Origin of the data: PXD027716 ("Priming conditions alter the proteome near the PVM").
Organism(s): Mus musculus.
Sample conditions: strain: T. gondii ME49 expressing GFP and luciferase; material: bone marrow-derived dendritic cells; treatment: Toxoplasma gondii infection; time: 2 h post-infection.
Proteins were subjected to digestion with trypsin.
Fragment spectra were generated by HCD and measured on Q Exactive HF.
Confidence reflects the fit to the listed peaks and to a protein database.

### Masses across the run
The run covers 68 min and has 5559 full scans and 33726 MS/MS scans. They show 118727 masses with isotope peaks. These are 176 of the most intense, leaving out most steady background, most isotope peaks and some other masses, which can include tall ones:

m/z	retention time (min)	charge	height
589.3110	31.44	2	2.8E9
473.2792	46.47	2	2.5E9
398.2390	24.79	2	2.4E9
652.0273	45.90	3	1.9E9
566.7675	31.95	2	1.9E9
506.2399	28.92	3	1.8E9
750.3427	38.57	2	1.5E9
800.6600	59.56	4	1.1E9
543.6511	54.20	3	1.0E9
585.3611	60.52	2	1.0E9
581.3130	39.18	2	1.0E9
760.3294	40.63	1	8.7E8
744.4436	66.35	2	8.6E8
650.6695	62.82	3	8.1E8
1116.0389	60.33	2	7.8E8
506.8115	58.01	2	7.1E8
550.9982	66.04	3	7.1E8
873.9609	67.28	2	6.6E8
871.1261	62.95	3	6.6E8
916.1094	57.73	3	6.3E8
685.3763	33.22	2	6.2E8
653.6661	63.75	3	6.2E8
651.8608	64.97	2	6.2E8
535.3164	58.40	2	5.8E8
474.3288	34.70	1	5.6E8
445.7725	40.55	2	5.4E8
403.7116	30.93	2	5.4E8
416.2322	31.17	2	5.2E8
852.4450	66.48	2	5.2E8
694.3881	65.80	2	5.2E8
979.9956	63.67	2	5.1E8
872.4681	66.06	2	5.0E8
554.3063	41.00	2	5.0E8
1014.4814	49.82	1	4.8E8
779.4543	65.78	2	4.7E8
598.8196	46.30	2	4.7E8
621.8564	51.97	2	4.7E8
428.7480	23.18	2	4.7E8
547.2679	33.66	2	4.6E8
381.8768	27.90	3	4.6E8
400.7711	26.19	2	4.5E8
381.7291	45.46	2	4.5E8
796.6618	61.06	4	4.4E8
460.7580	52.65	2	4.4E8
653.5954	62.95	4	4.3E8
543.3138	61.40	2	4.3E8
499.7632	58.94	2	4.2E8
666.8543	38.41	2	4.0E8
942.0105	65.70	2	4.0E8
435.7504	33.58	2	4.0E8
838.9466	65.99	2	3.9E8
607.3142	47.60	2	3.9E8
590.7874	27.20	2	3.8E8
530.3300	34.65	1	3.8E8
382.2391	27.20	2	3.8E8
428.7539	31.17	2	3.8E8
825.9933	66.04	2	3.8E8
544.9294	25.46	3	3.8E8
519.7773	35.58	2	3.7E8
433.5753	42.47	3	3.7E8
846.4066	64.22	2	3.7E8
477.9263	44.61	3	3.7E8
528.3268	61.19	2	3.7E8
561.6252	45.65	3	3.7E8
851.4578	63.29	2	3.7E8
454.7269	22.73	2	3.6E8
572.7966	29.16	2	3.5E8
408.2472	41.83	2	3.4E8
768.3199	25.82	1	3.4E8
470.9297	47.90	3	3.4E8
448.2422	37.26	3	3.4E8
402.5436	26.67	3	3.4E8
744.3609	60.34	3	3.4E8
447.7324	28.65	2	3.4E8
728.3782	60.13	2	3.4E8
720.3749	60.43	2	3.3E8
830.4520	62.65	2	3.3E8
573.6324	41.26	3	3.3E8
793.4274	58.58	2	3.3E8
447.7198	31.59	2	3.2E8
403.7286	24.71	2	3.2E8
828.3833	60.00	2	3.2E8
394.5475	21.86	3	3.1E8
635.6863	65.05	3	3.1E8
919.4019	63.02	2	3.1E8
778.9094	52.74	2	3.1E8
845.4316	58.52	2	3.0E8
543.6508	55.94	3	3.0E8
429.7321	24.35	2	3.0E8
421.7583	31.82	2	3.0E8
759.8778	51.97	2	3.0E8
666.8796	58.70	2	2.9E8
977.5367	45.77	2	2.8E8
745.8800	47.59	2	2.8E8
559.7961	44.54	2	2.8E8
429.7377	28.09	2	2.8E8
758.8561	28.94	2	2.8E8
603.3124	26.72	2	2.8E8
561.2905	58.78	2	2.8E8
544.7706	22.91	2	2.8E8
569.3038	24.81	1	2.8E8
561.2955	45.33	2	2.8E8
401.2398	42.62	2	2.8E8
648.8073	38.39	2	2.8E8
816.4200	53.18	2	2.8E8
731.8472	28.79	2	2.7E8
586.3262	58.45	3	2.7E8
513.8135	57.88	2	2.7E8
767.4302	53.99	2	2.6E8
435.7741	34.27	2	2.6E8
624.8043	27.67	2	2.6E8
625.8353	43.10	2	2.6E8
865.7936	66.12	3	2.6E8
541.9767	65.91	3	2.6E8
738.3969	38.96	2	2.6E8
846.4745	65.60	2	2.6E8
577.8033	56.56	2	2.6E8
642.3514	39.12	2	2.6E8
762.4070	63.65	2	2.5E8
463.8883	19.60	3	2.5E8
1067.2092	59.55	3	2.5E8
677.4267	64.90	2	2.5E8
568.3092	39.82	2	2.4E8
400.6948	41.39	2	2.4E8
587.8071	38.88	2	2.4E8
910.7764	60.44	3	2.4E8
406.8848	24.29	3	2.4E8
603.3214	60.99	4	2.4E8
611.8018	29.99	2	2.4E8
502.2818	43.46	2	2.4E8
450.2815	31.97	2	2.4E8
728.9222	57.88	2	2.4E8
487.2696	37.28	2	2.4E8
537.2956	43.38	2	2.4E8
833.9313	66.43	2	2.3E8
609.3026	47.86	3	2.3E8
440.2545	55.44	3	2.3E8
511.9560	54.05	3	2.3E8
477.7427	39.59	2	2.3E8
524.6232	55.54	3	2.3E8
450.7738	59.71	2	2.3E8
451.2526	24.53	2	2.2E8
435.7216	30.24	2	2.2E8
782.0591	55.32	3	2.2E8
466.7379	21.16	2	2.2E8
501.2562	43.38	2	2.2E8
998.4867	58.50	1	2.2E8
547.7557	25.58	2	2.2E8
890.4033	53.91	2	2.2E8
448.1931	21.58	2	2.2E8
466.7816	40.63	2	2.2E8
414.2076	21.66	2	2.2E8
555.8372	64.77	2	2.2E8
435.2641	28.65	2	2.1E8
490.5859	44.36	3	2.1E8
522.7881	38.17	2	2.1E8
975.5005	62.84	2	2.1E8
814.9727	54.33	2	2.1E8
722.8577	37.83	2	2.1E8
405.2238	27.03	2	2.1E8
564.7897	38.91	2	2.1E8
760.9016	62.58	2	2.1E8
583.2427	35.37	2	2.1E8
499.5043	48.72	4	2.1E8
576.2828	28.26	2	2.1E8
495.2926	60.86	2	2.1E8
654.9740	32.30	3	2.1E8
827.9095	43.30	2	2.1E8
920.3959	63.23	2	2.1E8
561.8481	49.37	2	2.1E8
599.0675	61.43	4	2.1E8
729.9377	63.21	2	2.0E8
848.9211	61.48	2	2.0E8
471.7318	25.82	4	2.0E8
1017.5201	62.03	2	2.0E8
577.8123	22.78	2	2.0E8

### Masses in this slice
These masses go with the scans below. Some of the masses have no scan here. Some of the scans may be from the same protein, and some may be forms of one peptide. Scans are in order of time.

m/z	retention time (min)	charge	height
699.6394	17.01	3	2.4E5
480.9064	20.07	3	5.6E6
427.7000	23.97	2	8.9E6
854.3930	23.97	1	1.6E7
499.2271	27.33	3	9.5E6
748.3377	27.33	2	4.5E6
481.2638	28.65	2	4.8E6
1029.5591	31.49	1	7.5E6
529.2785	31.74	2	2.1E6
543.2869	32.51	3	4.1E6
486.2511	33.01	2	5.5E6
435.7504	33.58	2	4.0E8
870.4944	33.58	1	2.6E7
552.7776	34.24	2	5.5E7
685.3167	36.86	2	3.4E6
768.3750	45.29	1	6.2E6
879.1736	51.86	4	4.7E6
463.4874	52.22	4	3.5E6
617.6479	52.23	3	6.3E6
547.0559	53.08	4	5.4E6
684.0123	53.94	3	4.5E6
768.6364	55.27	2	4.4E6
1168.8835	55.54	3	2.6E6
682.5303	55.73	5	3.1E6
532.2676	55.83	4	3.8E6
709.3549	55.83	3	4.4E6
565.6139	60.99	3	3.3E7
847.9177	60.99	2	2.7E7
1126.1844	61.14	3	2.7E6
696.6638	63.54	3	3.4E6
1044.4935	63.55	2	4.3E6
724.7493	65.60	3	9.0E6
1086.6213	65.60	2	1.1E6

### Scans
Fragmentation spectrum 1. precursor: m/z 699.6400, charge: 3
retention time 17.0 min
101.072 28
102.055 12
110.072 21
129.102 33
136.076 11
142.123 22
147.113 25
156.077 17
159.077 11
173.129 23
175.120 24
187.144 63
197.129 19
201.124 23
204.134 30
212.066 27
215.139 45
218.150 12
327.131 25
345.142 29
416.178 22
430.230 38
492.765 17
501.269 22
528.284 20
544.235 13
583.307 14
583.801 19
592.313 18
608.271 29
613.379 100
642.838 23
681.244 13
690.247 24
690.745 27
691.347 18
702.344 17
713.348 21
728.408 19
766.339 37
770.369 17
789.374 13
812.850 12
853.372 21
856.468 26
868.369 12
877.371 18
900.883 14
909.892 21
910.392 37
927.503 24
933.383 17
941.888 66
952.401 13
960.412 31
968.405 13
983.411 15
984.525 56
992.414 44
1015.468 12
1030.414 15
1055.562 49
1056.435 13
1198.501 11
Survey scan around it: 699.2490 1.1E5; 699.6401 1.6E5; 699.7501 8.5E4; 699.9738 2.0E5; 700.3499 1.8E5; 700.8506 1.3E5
Proposed peptide: ITEEQREENDSGTGGM(+15.99)EAK
Match confidence: very strong, 99%
From: Nesprin-2 (Syne2, Q6ZWQ0)
Explained peaks: 101.072 is imm Q; 102.055 is imm E; 129.102 is y1-H2O; 147.113 is y1; 187.144 is a2; 197.129 is b2-H2O; 201.124 is y2-NH3; 215.139 is b2; 218.150 is y2; 430.230 is y4-CH4SO; 608.271 is y6; 702.344 is y8-CH4SO; 766.339 is y8; 789.374 is y9-CH4SO; 812.850 is y15^2+; 853.372 is y9; 868.369 is y16-H2O^2+; 877.371 is y16^2+; 909.892 is y17-CH4SO^2+; 910.392 is y17-CH4SO^2+ isotope; 933.383 is y17-NH3^2+; 941.888 is y17^2+; 960.412 is y18-CH4SO^2+; 968.405 is y10; 983.411 is y18-H2O^2+; 992.414 is y18^2+; 1015.468 is b8

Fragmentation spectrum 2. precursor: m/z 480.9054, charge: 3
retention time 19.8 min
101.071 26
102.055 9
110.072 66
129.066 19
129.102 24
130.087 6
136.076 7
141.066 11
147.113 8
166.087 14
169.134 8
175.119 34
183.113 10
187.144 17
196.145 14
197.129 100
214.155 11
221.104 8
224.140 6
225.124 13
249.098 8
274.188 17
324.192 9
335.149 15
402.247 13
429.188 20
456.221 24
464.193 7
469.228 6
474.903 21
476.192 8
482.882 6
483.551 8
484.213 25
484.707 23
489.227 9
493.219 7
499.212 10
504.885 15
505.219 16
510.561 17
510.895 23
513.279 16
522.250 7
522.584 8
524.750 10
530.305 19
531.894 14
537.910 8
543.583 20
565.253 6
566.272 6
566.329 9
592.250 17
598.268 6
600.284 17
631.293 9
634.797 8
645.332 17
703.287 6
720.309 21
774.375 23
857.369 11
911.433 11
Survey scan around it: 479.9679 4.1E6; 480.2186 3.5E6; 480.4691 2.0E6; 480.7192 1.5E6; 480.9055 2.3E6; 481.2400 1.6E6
Proposed peptide: QLTIQHQQEC(+57.02)R
Match confidence: very strong, 99%
From: Tyrosine-protein phosphatase non-receptor type 7 (Ptpn7, Q8BUM3)
Explained peaks: 101.071 is a1; 102.055 is imm E; 110.072 is imm H; 175.119 is y1; 214.155 is a2; 224.140 is b2-H2O; 225.124 is b2-NH3; 335.149 is y2; 429.188 is y6^2+; 464.193 is y3; 474.903 is prec-H2O^3+; 484.213 is y7-H2O^2+; 484.707 is y7-NH3^2+; 493.219 is y7^2+; 566.329 is b5-H2O; 592.250 is y4; 600.284 is y9^2+; 703.287 is y5-NH3; 720.309 is y5; 857.369 is y6

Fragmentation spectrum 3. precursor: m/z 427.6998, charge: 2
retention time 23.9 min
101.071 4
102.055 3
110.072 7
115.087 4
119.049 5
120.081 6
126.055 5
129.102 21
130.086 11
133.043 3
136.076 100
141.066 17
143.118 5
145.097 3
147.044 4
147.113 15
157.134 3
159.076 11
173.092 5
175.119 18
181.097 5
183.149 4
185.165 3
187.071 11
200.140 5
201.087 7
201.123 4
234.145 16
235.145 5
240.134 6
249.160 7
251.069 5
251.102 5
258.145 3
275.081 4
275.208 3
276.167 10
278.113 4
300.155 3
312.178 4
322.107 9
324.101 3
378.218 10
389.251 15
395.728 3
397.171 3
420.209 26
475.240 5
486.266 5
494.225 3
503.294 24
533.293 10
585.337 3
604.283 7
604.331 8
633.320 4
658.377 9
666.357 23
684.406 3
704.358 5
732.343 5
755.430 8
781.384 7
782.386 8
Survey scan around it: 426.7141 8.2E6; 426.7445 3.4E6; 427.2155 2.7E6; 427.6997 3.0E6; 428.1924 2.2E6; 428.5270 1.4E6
Proposed peptide: VC(+47.98)ALGESK
Match confidence: strong, 90%
From: WD repeat-containing protein 1 (Wdr1, O88342)
Explained peaks: 102.055 is imm E; 129.102 is y1-H2O; 130.086 is y1-NH3; 147.113 is y1; 234.145 is y2; 251.069 is b2; 258.145 is y5-H2O^2+; 322.107 is b3; 420.209 is y4; 533.293 is y5; 604.331 is y6

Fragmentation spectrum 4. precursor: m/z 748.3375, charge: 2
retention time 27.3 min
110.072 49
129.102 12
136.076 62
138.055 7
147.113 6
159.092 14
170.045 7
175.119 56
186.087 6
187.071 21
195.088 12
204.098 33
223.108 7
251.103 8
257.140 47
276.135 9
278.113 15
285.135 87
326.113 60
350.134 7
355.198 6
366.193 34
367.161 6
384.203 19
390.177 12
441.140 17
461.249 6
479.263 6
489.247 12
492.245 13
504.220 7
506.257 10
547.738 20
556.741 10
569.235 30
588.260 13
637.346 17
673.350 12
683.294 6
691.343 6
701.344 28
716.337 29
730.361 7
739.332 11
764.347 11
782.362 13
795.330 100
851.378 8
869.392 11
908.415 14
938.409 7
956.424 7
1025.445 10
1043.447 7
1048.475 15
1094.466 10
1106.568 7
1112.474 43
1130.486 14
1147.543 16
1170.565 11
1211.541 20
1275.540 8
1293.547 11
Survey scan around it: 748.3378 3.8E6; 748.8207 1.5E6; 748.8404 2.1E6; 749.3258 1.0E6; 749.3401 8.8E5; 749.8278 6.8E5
Proposed peptide: HFVGM(+15.99)LPEKDC(+47.98)R
Match confidence: strong, 90%
From: Destrin (Dstn, Q9R0P5)
Explained peaks: 110.072 is imm H; 175.119 is y1; 257.140 is a2; 285.135 is b2; 326.113 is y2; 355.198 is internal PEK; 366.193 is b3-H2O; 384.203 is b3; 441.140 is y3; 547.738 is y9-H2O^2+; 556.741 is y9^2+; 569.235 is y4; 588.260 is b5; 637.346 is b6-CH4SO; 673.350 is a6; 701.344 is b6; 716.337 is prec-CH4SO^2+; 739.332 is prec-H2O^2+; 795.330 is y6; 908.415 is y7; 1048.475 is y9-CH4SO; 1094.466 is y9-H2O; 1106.568 is b10-CH4SO; 1112.474 is y9; 1147.543 is y10-CH4SO; 1170.565 is b10; 1211.541 is y10

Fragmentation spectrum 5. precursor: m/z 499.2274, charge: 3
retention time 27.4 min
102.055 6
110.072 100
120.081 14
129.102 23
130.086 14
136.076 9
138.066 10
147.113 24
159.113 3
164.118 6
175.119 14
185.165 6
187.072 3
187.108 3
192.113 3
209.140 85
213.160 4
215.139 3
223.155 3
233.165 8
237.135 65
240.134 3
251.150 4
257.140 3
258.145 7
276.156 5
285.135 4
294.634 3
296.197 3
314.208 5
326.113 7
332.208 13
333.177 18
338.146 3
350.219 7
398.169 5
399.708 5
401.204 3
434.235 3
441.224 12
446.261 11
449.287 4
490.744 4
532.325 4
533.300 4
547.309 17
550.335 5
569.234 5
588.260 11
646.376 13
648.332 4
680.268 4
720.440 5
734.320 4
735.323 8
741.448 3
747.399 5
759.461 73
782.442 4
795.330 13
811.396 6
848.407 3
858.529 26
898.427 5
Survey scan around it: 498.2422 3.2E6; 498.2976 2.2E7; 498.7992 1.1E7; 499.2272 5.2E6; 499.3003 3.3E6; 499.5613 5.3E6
Same neutral mass as scan 4, at another charge and at about the same time. Recurring here: scan 4's b2, b5, y1, y2, y4 and y6.
Proposed peptide: HFVGM(+15.99)LPEKDC(+47.98)R
Match confidence: moderate, 75%
From: Destrin (Dstn, Q9R0P5), if the peptide is right
Explained peaks: 102.055 is imm E; 110.072 is imm H; 120.081 is imm F; 175.119 is y1; 257.140 is a2; 285.135 is b2; 294.634 is b5^2+; 326.113 is y2; 398.169 is y6^2+; 441.224 is b4; 569.234 is y4; 588.260 is b5; 680.268 is y5-H2O; 795.330 is y6

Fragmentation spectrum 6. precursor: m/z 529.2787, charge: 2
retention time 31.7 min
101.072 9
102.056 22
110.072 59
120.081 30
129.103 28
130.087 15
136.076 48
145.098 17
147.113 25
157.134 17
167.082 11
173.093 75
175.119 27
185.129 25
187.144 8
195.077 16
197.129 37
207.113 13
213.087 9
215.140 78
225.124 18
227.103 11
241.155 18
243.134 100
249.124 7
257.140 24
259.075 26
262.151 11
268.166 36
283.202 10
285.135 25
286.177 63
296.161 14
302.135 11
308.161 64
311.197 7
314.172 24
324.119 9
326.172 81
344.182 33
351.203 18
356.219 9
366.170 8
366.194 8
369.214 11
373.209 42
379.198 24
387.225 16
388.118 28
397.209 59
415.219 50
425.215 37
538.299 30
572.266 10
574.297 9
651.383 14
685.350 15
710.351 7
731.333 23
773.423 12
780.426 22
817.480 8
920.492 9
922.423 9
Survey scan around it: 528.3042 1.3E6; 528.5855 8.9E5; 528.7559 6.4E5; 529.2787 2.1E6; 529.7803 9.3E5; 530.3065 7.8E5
Proposed peptide: HFVGMLPEK
Match confidence: very strong, 99%
From: Destrin (Dstn, Q9R0P5)
Explained peaks: 102.056 is imm E; 110.072 is imm H; 120.081 is imm F; 129.103 is y1-H2O; 130.087 is y1-NH3; 147.113 is y1; 257.140 is a2; 285.135 is b2; 366.194 is b3-H2O; 373.209 is y3; 572.266 is b5; 685.350 is b6; 773.423 is y7; 920.492 is y8
Probably mixed in: EM(+15.99)ELIYSR (2+, m/z 528.75): 175.119 is y1; 262.151 is y2; 425.215 is y3; 538.299 is y4; 651.383 is y5; 780.426 is y6

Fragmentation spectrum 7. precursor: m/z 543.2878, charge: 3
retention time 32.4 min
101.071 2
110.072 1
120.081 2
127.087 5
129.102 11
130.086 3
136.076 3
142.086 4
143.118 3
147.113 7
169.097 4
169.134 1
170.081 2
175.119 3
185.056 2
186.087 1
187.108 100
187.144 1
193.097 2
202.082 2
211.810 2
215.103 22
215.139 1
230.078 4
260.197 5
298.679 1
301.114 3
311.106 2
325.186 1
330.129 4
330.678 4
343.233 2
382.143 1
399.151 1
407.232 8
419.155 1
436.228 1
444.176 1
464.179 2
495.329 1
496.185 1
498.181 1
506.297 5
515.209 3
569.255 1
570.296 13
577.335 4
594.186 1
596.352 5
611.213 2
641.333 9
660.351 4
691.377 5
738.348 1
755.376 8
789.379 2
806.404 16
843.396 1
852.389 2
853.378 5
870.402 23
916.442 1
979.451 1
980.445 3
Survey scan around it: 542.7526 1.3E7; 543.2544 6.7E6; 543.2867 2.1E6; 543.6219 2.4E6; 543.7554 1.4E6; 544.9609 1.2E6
Proposed peptide: GLKPVQEDTPQLM(+15.99)R
Match confidence: weak, 60%
From: Ras association domain-containing protein 2 (Rassf2, Q8BMS9), if the peptide is right
Explained peaks: 101.071 is imm Q; 143.118 is a2; 175.119 is y1; 298.679 is y5-CH4SO^2+; 330.678 is y5^2+; 495.329 is b5; 596.352 is y5-CH4SO; 660.351 is y5
Probably mixed in: DVDNAYM(+15.99)IK (2+, m/z 542.75): 147.113 is y1; 215.103 is b2; 260.197 is y2; 330.129 is b3; 407.232 is y3; 444.176 is b4; 515.209 is b5; 570.296 is y4; 641.333 is y5; 755.376 is y6; 870.402 is y7

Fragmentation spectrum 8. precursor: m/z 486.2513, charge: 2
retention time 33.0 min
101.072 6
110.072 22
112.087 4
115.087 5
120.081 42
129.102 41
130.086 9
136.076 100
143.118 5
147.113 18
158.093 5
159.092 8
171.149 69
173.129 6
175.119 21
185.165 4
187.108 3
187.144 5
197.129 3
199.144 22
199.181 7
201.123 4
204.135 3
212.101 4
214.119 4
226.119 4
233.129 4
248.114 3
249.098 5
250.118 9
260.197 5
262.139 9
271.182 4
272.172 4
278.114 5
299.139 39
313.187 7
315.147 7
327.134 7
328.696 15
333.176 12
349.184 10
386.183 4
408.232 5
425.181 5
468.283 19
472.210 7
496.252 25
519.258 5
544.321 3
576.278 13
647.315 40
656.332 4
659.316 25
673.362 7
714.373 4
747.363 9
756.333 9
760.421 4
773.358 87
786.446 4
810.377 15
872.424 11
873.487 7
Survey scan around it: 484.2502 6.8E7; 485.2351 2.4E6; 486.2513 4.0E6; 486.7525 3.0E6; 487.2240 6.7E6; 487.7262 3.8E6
Proposed peptide: VVNYFSSR
Match confidence: very strong, 99%
From: Adhesion G protein-coupled receptor E1 (Adgre1, Q61549)
Explained peaks: 112.087 is imm R-NH3; 120.081 is imm F; 136.076 is imm Y; 158.093 is y1-NH3; 171.149 is a2; 175.119 is y1; 199.144 is b2; 214.119 is internal VN; 250.118 is internal NY-CO; 278.114 is internal NY; 313.187 is b3; 349.184 is y3; 425.181 is internal NYF; 496.252 is y4; 659.316 is y5; 756.333 is y6-NH3; 773.358 is y6; 872.424 is y7
Probably mixed in: YYAGWADK (2+, m/z 487.22): 147.113 is y1; 262.139 is y2; 327.134 is b2; 333.176 is y3; 519.258 is y4; 576.278 is y5; 647.315 is y6; 810.377 is y7

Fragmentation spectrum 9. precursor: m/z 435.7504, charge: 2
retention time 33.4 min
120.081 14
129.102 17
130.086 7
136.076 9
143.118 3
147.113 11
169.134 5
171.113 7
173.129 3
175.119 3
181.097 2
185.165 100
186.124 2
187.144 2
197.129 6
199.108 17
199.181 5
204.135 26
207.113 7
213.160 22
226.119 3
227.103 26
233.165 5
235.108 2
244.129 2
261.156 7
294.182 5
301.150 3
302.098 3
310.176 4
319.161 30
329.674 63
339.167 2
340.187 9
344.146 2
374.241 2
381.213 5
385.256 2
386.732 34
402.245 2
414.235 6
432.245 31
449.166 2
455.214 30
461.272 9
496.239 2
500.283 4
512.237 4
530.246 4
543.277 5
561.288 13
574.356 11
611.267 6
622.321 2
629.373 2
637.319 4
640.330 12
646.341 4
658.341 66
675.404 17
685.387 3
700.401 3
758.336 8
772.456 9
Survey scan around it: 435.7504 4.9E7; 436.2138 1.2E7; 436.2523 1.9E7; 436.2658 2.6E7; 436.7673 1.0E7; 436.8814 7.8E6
Proposed peptide: VLPPSTEK
Match confidence: strong, 85%
From: Uncharacterized protein KIAA1671 (Kiaa1671, Q8BRV5)
Explained peaks: 129.102 is y1-H2O; 130.086 is y1-NH3; 147.113 is y1; 185.165 is a2; 213.160 is b2; 329.674 is y6^2+; 512.237 is internal PPSTE; 543.277 is y5-H2O; 561.288 is y5; 640.330 is y6-H2O; 658.341 is y6
Probably mixed in: VPTISINK (2+, m/z 436.27): 197.129 is b2; 261.156 is y2; 374.241 is y3; 461.272 is y4; 574.356 is y5; 675.404 is y6; 772.456 is y7

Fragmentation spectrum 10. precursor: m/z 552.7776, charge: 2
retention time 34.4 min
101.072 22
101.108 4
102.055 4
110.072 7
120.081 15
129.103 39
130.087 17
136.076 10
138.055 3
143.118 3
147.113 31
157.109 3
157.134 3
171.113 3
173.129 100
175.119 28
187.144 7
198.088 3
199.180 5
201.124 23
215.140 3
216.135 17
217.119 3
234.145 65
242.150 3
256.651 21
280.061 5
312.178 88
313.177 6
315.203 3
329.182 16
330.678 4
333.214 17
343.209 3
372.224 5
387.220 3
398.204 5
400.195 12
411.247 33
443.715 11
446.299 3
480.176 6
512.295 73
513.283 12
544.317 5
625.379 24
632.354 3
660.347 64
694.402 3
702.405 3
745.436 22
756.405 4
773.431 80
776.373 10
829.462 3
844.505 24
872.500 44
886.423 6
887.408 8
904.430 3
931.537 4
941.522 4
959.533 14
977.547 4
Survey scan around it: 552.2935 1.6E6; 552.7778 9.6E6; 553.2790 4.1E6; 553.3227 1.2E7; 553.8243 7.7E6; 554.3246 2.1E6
Proposed peptide: SIQC(+47.98)LTVHR
Match confidence: strong, 90%
From: WD repeat-containing protein 1 (Wdr1, O88342)
Explained peaks: 101.072 is imm Q; 110.072 is imm H; 157.109 is y1-H2O; 173.129 is a2; 175.119 is y1; 187.144 is internal LT-CO; 201.124 is b2; 215.140 is internal LT; 242.150 is internal IQ; 256.651 is y4^2+; 280.061 is internal QC(+47.98); 312.178 is y2; 329.182 is b3; 411.247 is y3; 443.715 is y7-H2O^2+; 480.176 is b4; 512.295 is y4; 625.379 is y5; 776.373 is y6; 886.423 is y7-H2O; 887.408 is y7-NH3; 904.430 is y7

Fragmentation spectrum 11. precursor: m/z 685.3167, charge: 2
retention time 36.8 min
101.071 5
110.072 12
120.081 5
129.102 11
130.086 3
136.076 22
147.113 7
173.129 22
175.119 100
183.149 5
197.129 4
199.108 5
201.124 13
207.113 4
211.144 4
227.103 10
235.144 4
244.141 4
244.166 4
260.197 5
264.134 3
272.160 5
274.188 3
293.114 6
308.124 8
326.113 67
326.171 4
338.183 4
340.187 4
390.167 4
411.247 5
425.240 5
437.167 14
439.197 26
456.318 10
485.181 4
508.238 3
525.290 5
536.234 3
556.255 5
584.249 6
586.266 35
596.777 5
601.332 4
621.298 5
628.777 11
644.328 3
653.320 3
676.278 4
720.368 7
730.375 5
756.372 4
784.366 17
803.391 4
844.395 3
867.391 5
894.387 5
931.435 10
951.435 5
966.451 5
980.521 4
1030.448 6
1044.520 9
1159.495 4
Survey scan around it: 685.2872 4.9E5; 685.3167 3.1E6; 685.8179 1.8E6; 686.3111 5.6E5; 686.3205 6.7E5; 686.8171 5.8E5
Proposed peptide: LPEYSSEEIM(+15.99)R
Match confidence: strong, 95%
From: E3 ubiquitin-protein ligase HECTD1 (Hectd1, Q69ZR2)
Explained peaks: 136.076 is imm Y; 175.119 is y1; 183.149 is a2; 211.144 is b2; 340.187 is b3; 390.167 is internal PEY; 596.777 is y10-CH4SO^2+; 628.777 is y10^2+; 653.320 is prec-CH4SO^2+; 803.391 is y7-CH4SO; 867.391 is y7; 966.451 is y8-CH4SO; 1030.448 is y8; 1159.495 is y9

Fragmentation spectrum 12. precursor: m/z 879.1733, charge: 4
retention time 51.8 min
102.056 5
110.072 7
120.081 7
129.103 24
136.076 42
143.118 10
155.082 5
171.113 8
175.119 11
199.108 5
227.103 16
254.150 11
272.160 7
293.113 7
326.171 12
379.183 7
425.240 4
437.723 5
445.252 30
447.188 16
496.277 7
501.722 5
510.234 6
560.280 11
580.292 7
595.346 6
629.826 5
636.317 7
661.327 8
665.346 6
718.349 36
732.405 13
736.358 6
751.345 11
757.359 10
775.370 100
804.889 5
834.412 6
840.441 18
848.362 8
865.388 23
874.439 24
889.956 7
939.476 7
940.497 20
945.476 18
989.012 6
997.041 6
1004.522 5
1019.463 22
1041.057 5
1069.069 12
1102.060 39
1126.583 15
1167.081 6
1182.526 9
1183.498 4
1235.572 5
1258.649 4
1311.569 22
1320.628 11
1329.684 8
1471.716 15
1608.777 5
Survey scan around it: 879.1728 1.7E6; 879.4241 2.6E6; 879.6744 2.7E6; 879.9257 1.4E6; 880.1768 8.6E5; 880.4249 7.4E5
Proposed peptide: KC(+57.02)FSIDNPGYEPEVVAVHPGGDTVAVGGTDGNVR
Match confidence: very strong, 99%
From: WD repeat-containing protein 1 (Wdr1, O88342)
Explained peaks: 102.056 is imm E; 110.072 is imm H; 120.081 is imm F; 136.076 is imm Y; 143.118 is internal VA-CO; 155.082 is internal PG; 171.113 is internal VA; 175.119 is y1; 199.108 is internal EP-CO; 227.103 is internal EP; 254.150 is internal TVA-H2O; 272.160 is internal TVA; 293.113 is internal YE; 326.171 is internal PEV; 379.183 is y8-H2O^2+; 425.240 is internal PEVV; 437.723 is y9^2+; 445.252 is y4; 447.188 is internal PGYE; 496.277 is internal PEVVA; 501.722 is b9-NH3^2+; 510.234 is b9^2+; 560.280 is y5; 595.346 is internal PEVVAV; 636.317 is b5; 661.327 is y6; 718.349 is y7; 736.358 is y16^2+; 751.345 is b6; 757.359 is y8-H2O; 775.370 is y8; 804.889 is y17^2+; 848.362 is b7-NH3; 865.388 is b7; 874.439 is y9; 939.476 is y20^2+; 945.476 is y10; 989.012 is y21^2+; 1019.463 is b9; 1102.060 is y23^2+; 1182.526 is b10; 1235.572 is b23^2+; 1311.569 is b11; 1320.628 is b25^2+; 1471.716 is y16; 1608.777 is y17

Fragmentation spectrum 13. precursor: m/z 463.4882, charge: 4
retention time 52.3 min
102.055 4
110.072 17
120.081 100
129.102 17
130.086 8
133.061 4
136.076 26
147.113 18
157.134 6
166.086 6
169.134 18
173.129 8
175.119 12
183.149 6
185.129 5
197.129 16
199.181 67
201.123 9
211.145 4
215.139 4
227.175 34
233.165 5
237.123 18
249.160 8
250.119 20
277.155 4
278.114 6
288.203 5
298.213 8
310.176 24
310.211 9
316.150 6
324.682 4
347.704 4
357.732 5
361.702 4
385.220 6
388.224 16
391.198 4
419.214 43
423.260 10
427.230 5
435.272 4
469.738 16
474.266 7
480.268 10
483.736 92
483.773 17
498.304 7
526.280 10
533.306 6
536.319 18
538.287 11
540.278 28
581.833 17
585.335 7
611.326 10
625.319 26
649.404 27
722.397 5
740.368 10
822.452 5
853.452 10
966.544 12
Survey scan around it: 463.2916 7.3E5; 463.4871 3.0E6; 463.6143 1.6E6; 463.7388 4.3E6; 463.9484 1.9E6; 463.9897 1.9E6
Proposed peptide: RDLISHDELFSDIYK
Match confidence: very strong, 99%
From: Translationally-controlled tumor protein (Tpt1, P63028)
Explained peaks: 102.055 is imm E; 110.072 is imm H; 120.081 is imm F; 129.102 is y1-H2O; 130.086 is y1-NH3; 136.076 is imm Y; 147.113 is y1; 173.129 is internal IS-CO; 199.181 is internal LI-CO; 201.123 is internal IS; 227.175 is internal LI; 249.160 is internal IY-CO; 277.155 is internal IY; 310.176 is y2; 316.150 is internal SDI; 361.702 is b6^2+; 385.220 is b3; 419.214 is b7^2+; 423.260 is y3; 483.736 is b8^2+; 498.304 is b4; 538.287 is y4; 540.278 is b9^2+; 585.335 is b5; 625.319 is y5; 722.397 is b6

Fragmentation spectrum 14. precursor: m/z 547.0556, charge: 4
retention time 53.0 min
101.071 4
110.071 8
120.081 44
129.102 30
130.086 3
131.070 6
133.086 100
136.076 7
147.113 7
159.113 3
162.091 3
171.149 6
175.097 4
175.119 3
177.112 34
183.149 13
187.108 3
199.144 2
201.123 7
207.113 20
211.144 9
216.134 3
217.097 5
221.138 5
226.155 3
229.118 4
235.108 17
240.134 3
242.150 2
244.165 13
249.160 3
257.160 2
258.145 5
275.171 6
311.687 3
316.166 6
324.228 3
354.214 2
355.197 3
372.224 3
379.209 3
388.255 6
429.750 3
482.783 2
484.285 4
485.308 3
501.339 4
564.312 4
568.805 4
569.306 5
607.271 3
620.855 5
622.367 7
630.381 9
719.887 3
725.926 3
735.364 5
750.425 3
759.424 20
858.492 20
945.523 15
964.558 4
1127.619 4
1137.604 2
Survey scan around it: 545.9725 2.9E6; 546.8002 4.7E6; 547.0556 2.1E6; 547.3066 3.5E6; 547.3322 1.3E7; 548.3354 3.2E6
Proposed peptide: KEDFSKPIIYTLQHIQPK
Match confidence: very strong, 99%
From: Adhesion G protein-coupled receptor E1 (Adgre1, Q61549)
Explained peaks: 101.071 is imm Q; 110.071 is imm H; 120.081 is imm F; 129.102 is y1-H2O; 130.086 is y1-NH3; 136.076 is imm Y; 147.113 is y1; 226.155 is y2-H2O; 240.134 is b2-H2O; 244.165 is y2; 258.145 is b2; 311.687 is y5^2+; 324.228 is internal PII; 354.214 is y3-H2O; 355.197 is y3-NH3; 372.224 is y3; 379.209 is internal LQH; 482.783 is y8^2+; 484.285 is y12^3+; 485.308 is y4; 564.312 is y9^2+; 607.271 is b5; 620.855 is y10^2+; 622.367 is y5; 725.926 is y12^2+; 735.364 is b6; 750.425 is y6; 964.558 is y8; 1127.619 is y9
Probably mixed in: FSVEEIIQK (2+, m/z 546.80): 235.108 is b2; 275.171 is y2; 388.255 is y3; 501.339 is y4; 630.381 is y5; 759.424 is y6; 858.492 is y7; 945.523 is y8

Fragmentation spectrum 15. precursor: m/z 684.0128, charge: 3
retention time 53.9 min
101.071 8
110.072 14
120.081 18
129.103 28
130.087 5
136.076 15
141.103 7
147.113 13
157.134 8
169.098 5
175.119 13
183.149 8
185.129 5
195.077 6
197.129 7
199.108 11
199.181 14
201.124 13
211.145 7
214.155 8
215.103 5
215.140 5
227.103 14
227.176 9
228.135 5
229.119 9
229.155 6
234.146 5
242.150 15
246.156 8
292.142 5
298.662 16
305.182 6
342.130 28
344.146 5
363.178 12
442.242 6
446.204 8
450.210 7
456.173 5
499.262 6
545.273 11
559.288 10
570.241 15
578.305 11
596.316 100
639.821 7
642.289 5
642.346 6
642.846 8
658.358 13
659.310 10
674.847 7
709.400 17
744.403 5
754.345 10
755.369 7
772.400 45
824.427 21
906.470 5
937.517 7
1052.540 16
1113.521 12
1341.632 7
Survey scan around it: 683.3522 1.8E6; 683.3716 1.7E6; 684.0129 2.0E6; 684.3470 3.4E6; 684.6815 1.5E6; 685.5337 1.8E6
Proposed peptide: IPSNFVNPEDLDIPGHASK
Match confidence: very strong, 98%
From: Tyrosine-protein phosphatase non-receptor type 7 (Ptpn7, Q8BUM3)
Explained peaks: 110.072 is imm H; 120.081 is imm F; 129.103 is y1-H2O; 130.087 is y1-NH3; 147.113 is y1; 183.149 is a2; 199.108 is internal PE-CO; 201.124 is internal DL-CO; 211.145 is b2; 227.103 is internal PE; 229.119 is internal DL; 234.146 is y2; 292.142 is internal PGH; 298.662 is y6^2+; 305.182 is y3; 342.130 is internal PED; 344.146 is internal DLD; 363.178 is internal PGHA; 442.242 is y4; 446.204 is internal PSNF; 450.210 is internal PGHAS; 456.173 is internal NPED; 499.262 is y5; 545.273 is internal PSNFV; 559.288 is b5; 570.241 is internal PEDLD; 578.305 is y6-H2O; 596.316 is y6; 639.821 is y12^2+; 658.358 is b6; 709.400 is y7; 744.403 is a7; 755.369 is b7-NH3; 772.400 is b7; 824.427 is y8; 937.517 is y9; 1052.540 is y10; 1113.521 is b10; 1341.632 is b12

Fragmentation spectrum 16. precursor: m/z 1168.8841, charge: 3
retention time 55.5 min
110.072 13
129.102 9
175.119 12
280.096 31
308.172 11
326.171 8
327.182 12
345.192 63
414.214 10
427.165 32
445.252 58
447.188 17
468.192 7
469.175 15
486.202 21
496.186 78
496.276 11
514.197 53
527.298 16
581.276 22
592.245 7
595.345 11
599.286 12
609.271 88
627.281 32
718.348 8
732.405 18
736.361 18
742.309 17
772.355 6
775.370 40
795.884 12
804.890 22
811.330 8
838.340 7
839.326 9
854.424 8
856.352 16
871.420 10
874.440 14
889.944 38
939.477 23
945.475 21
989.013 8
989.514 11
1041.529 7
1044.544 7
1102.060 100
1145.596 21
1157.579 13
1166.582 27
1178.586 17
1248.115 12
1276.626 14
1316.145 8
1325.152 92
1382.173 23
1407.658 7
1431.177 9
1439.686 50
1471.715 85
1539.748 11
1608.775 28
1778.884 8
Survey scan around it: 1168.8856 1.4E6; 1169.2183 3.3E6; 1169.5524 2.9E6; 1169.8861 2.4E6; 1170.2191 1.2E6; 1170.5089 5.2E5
Proposed peptide: not identified

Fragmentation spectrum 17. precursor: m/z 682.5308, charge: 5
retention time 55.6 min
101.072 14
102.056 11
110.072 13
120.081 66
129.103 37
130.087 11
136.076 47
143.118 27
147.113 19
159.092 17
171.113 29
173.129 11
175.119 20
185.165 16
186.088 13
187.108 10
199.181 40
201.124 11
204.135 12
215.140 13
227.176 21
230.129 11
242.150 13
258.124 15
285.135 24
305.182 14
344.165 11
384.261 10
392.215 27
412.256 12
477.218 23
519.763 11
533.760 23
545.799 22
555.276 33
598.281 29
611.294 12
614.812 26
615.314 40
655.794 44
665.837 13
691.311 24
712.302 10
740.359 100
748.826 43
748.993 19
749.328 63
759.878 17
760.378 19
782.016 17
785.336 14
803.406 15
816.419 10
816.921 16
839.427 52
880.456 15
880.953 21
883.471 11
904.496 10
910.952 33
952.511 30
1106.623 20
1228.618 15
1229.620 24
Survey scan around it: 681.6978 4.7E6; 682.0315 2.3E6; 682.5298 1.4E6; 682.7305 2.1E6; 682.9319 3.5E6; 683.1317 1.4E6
Proposed peptide: FHEFHSPALEDADFDNKPM(+15.99)VLLVGQYSTGK
Match confidence: very strong, 99%
From: EH domain-containing protein 1 (Ehd1, Q9WVK4) (or a close relative)
Explained peaks: 101.072 is imm Q; 102.056 is imm E; 110.072 is imm H; 120.081 is imm F; 129.103 is y1-H2O; 130.087 is y1-NH3; 136.076 is imm Y; 147.113 is y1; 186.088 is internal GQ; 187.108 is y2-NH3; 199.181 is internal LL-CO; 204.135 is y2; 227.176 is internal LL; 285.135 is b2; 305.182 is y3; 344.165 is internal PM(+15.99)V; 392.215 is y4; 477.218 is b8^2+; 533.760 is b9^2+; 555.276 is y5; 598.281 is b10^2+; 655.794 is b11^2+; 691.311 is b12^2+; 740.359 is y7; 748.826 is b13^2+; 748.993 is b19^3+; 749.328 is b13^2+ isotope; 782.016 is b20^3+; 785.336 is b6; 839.427 is y8; 883.471 is y16^2+; 952.511 is y9

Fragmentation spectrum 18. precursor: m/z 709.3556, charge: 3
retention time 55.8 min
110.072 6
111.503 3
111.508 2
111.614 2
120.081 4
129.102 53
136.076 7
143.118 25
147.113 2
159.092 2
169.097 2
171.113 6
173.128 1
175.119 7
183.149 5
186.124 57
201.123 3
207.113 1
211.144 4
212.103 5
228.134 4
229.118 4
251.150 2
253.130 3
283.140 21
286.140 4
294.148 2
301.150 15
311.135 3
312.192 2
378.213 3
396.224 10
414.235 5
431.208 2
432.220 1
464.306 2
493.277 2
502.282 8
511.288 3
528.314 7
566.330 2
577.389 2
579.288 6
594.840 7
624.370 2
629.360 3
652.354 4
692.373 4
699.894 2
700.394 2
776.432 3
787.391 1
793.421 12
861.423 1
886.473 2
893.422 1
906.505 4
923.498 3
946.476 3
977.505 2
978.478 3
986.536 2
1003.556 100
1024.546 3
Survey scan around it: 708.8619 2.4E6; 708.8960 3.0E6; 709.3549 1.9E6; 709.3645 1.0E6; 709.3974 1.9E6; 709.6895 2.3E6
Proposed peptide: GIGIENIHYLNDGLWHM(+15.99)K
Match confidence: strong, 90%
From: Malignant T-cell-amplified sequence 1 (Mcts1, Q9DB27) (or a close relative)
Explained peaks: 110.072 is imm H; 129.102 is y1-H2O; 136.076 is imm Y; 143.118 is a2; 147.113 is y1; 159.092 is imm W; 171.113 is b2; 228.134 is b3; 294.148 is y2; 431.208 is y3; 787.391 is y6; 861.423 is y14-CH4SO^2+; 893.422 is y14^2+; 946.476 is y16-CH4SO^2+; 978.478 is y16^2+

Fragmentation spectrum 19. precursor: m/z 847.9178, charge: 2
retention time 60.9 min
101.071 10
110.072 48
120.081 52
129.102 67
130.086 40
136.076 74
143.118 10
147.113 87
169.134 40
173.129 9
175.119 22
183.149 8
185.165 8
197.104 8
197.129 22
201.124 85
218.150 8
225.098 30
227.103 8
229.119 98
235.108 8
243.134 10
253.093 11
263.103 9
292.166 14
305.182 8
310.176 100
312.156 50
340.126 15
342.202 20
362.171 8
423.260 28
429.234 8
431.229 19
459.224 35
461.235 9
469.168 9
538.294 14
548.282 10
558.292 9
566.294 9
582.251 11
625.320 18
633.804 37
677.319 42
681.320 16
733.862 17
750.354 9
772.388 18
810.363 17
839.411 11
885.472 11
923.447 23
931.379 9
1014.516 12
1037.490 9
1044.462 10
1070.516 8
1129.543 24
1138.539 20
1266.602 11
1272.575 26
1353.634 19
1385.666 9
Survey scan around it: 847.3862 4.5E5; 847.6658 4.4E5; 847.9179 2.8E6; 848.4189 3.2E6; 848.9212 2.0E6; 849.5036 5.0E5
Against scan 13, the neutral mass is about 156.10 Da lighter. The peaks in common include scan 13's y1, y2, y3 and y5. Shifted by that mass: that scan's b3 to 229.119 (b2 here), b4 to 342.202 (b3 here), b5 to 429.234 (b4 here), b6 to 566.294 (b5 here).
Proposed peptide: DLISHDELFSDIYK
Match confidence: very strong, 99%
From: Translationally-controlled tumor protein (Tpt1, P63028)
Explained peaks: 110.072 is imm H; 120.081 is imm F; 129.102 is y1-H2O; 130.086 is y1-NH3; 136.076 is imm Y; 147.113 is y1; 197.104 is internal SH-CO; 201.124 is a2; 225.098 is internal SH; 229.119 is b2; 235.108 is internal FS; 243.134 is internal EL; 253.093 is internal HD; 292.166 is y2-H2O; 310.176 is y2; 340.126 is internal SHD; 342.202 is b3; 423.260 is y3; 429.234 is b4; 469.168 is internal SHDE; 548.282 is b5-H2O; 566.294 is b5; 625.320 is y5; 633.804 is y10^2+; 677.319 is y11^2+; 681.320 is b6; 733.862 is y12^2+; 772.388 is y6; 810.363 is b7; 839.411 is prec-NH3^2+; 885.472 is y7; 923.447 is b8; 1014.516 is y8; 1070.516 is b9; 1129.543 is y9; 1266.602 is y10; 1272.575 is b11; 1353.634 is y11; 1385.666 is b12

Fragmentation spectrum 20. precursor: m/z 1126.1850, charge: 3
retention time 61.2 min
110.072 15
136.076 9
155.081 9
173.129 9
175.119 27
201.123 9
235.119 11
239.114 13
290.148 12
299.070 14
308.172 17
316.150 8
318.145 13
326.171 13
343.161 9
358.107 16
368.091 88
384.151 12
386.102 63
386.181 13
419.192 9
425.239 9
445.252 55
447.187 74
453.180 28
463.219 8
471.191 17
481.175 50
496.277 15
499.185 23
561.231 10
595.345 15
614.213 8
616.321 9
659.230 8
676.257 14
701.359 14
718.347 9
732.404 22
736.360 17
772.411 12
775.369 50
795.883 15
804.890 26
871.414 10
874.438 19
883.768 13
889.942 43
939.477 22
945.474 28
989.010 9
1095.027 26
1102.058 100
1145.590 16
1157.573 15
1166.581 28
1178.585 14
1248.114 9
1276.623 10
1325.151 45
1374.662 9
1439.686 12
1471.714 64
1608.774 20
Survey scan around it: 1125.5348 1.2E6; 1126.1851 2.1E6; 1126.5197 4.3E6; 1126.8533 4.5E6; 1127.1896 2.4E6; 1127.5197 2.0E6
Compared with scan 12, this peptide measures about 137.13 Da lighter. Recurring here: that scan's y10, y16, y16^2+, y17, y17^2+, y20^2+, y21^2+ and y23^2+. Shifted by that mass: scan 12's b5 to 499.185 (b4 here), b6 to 614.213 (b5 here).
Proposed peptide: C(+47.98)FSIDNPGYEPEVVAVHPGGDTVAVGGTDGNVR
Match confidence: strong, 85%
From: WD repeat-containing protein 1 (Wdr1, O88342)
Explained peaks: 110.072 is imm H; 136.076 is imm Y; 155.081 is internal PG; 173.129 is internal SI-CO; 175.119 is y1; 201.123 is internal SI; 235.119 is internal HP; 299.070 is b2; 308.172 is internal AVH; 316.150 is internal SID; 318.145 is internal PGY; 326.171 is internal PEV; 343.161 is internal IDN; 358.107 is a3; 368.091 is b3-H2O; 384.151 is internal DNPG; 386.102 is b3; 425.239 is internal PEVV; 445.252 is y4; 447.187 is internal PGYE; 463.219 is internal FSID; 471.191 is a4; 481.175 is b4-H2O; 496.277 is internal PEVVA; 499.185 is b4; 595.345 is internal PEVVAV; 614.213 is b5; 718.347 is y7; 736.360 is y16^2+; 775.369 is y8; 795.883 is y17-H2O^2+; 804.890 is y17^2+; 874.438 is y9; 889.942 is y19^2+; 939.477 is y20^2+; 945.474 is y10; 989.010 is y21^2+; 1102.058 is y23^2+; 1145.590 is y12; 1157.573 is y24-H2O^2+; 1166.581 is y24^2+; 1248.114 is y25^2+; 1276.623 is y26^2+; 1325.151 is y27^2+; 1374.662 is y15; 1439.686 is y29^2+; 1471.714 is y16; 1608.774 is y17

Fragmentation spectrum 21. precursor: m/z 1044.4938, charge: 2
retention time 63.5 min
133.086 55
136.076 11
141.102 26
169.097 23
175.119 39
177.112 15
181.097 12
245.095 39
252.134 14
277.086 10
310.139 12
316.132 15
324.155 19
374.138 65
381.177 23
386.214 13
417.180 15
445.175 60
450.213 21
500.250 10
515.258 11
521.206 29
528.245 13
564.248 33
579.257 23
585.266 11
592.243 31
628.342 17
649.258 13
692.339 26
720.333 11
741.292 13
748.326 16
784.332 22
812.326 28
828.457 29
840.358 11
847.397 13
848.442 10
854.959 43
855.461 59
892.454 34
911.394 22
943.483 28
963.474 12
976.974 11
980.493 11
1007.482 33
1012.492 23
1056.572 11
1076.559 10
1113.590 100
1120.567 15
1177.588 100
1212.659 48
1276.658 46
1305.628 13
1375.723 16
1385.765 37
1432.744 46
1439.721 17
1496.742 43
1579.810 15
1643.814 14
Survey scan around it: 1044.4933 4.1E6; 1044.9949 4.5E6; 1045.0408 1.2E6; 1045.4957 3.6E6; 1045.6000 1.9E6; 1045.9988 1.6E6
Proposed peptide: APM(+15.99)EFGYVGIDSILEQM(+15.99)R
Match confidence: very strong, 99%
From: Septin-9 (Septin9, Q80UG5)
Explained peaks: 136.076 is imm Y; 141.102 is a2; 169.097 is b2; 175.119 is y1; 252.134 is b3-CH4SO; 316.132 is b3; 374.138 is internal PM(+15.99)E; 381.177 is b4-CH4SO; 386.214 is y3-CH4SO; 417.180 is a4; 445.175 is b4; 450.213 is y3; 515.258 is y4-CH4SO; 521.206 is internal PM(+15.99)EF; 528.245 is b5-CH4SO; 564.248 is a5; 579.257 is y4; 585.266 is b6-CH4SO; 592.243 is b5; 628.342 is y5-CH4SO; 692.339 is y5; 741.292 is internal PM(+15.99)EFGY; 748.326 is b7-CH4SO; 784.332 is a7; 812.326 is b7; 828.457 is y7-CH4SO; 847.397 is b8-CH4SO; 892.454 is y7; 911.394 is b8; 943.483 is y8-CH4SO; 1007.482 is y8; 1012.492 is prec-CH4SO^2+; 1056.572 is y9-CH4SO; 1113.590 is y10-CH4SO; 1120.567 is y9; 1177.588 is y10; 1212.659 is y11-CH4SO; 1276.658 is y11; 1375.723 is y12-CH4SO; 1432.744 is y13-CH4SO; 1439.721 is y12; 1496.742 is y13; 1579.810 is y14-CH4SO; 1643.814 is y14

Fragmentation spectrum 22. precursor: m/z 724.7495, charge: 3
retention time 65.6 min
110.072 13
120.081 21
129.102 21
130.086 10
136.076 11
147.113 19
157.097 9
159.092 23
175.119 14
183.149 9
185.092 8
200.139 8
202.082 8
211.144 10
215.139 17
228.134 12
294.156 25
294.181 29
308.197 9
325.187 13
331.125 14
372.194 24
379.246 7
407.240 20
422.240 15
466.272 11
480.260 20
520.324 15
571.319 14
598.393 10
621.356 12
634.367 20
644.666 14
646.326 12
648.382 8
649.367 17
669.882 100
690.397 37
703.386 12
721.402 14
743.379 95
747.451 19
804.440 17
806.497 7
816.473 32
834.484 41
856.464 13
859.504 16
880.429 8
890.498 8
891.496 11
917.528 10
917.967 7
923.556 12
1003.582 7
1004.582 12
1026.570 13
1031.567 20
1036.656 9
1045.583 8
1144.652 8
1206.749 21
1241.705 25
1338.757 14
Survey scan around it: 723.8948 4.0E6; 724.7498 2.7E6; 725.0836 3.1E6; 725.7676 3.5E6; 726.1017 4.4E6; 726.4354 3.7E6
Proposed peptide: VGHILNLSPPLNLNPLWFK
Match confidence: very strong, 99%
From: Hydroxysteroid dehydrogenase-like protein 2 (Hsdl2, Q2TPA8)
Explained peaks: 110.072 is imm H; 120.081 is imm F; 129.102 is a2; 130.086 is y1-NH3; 147.113 is y1; 157.097 is b2; 159.092 is imm W; 183.149 is internal PL-CO; 185.092 is internal SP; 200.139 is internal LN-CO; 211.144 is internal PL; 228.134 is internal LN; 294.156 is b3; 294.181 is y2; 308.197 is internal PPL; 325.187 is internal PLN; 379.246 is a4; 407.240 is b4; 422.240 is internal PPLN; 466.272 is b9^2+; 480.260 is y3; 520.324 is b5; 621.356 is y10^2+; 634.367 is b6; 649.367 is internal PPLNLN; 669.882 is y11^2+; 690.397 is y5; 747.451 is b7; 804.440 is y6; 816.473 is b8-H2O; 834.484 is b8; 917.528 is y7; 1031.567 is y8; 1144.652 is y9; 1241.705 is y10; 1338.757 is y11

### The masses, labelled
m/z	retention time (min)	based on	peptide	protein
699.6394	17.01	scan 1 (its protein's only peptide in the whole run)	ITEEQREENDSGTGGM(+15.99)EAK	Syne2 (rests on one peptide)
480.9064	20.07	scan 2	QLTIQHQQEC(+57.02)R	Ptpn7
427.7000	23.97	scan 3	VC(+47.98)ALGESK	Wdr1
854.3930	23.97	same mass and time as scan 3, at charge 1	VC(+47.98)ALGESK	Wdr1
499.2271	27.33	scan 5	HFVGM(+15.99)LPEKDC(+47.98)R (uncertain)	Dstn, if the peptide is right
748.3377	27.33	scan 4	HFVGM(+15.99)LPEKDC(+47.98)R	Dstn
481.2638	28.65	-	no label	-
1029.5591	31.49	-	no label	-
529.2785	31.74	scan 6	HFVGMLPEK	Dstn
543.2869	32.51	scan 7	GLKPVQEDTPQLM(+15.99)R (uncertain)	Rassf2, if the peptide is right
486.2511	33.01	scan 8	VVNYFSSR	Adgre1
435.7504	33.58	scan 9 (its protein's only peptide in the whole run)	VLPPSTEK	Kiaa1671 (rests on one peptide)
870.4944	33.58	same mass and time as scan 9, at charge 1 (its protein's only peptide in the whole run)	VLPPSTEK	Kiaa1671 (rests on one peptide)
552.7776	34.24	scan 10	SIQC(+47.98)LTVHR	Wdr1
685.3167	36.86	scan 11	LPEYSSEEIM(+15.99)R	Hectd1
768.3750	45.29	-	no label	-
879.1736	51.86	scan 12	KC(+57.02)FSIDNPGYEPEVVAVHPGGDTVAVGGTDGNVR	Wdr1
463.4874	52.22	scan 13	RDLISHDELFSDIYK	Tpt1
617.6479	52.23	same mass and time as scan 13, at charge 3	RDLISHDELFSDIYK	Tpt1
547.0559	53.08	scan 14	KEDFSKPIIYTLQHIQPK	Adgre1
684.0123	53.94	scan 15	IPSNFVNPEDLDIPGHASK	Ptpn7
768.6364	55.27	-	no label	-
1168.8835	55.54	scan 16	no label	-
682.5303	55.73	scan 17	FHEFHSPALEDADFDNKPM(+15.99)VLLVGQYSTGK	Ehd1 (or a close relative)
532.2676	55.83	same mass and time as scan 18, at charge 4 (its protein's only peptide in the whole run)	GIGIENIHYLNDGLWHM(+15.99)K	Mcts1 (or a close relative) (rests on one peptide)
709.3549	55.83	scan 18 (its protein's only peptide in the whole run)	GIGIENIHYLNDGLWHM(+15.99)K	Mcts1 (or a close relative) (rests on one peptide)
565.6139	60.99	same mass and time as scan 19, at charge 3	DLISHDELFSDIYK	Tpt1
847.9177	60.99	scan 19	DLISHDELFSDIYK	Tpt1
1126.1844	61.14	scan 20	C(+47.98)FSIDNPGYEPEVVAVHPGGDTVAVGGTDGNVR	Wdr1
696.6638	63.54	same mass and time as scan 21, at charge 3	APM(+15.99)EFGYVGIDSILEQM(+15.99)R	Septin9
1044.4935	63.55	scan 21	APM(+15.99)EFGYVGIDSILEQM(+15.99)R	Septin9
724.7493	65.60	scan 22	VGHILNLSPPLNLNPLWFK	Hsdl2
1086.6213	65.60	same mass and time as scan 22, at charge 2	VGHILNLSPPLNLNPLWFK	Hsdl2

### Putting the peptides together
- Scans 2 and 15: 2 peptides of Tyrosine-protein phosphatase non-receptor type 7 (Ptpn7, Q8BUM3). These scans cover residues 104-122 and 235-245 of its 359 residues.
- Scans 3, 10, 12 and 20: 4 peptides of WD repeat-containing protein 1 (Wdr1, O88342). These scans cover residues 224-231, 322-330 and 437-470 of its 606 residues.
- Scans 4 and 6: 2 peptides of Destrin (Dstn, Q9R0P5). These scans cover residues 70-81 of its 165 residues. Scan 5 may belong here too.
- Scans 8 and 14: 2 peptides of Adhesion G protein-coupled receptor E1 (Adgre1, Q61549). These scans cover residues 570-587 and 744-751 of its 931 residues.
- Scans 13 and 19: 2 peptides of Translationally-controlled tumor protein (Tpt1, P63028). These scans cover residues 5-19 of its 172 residues.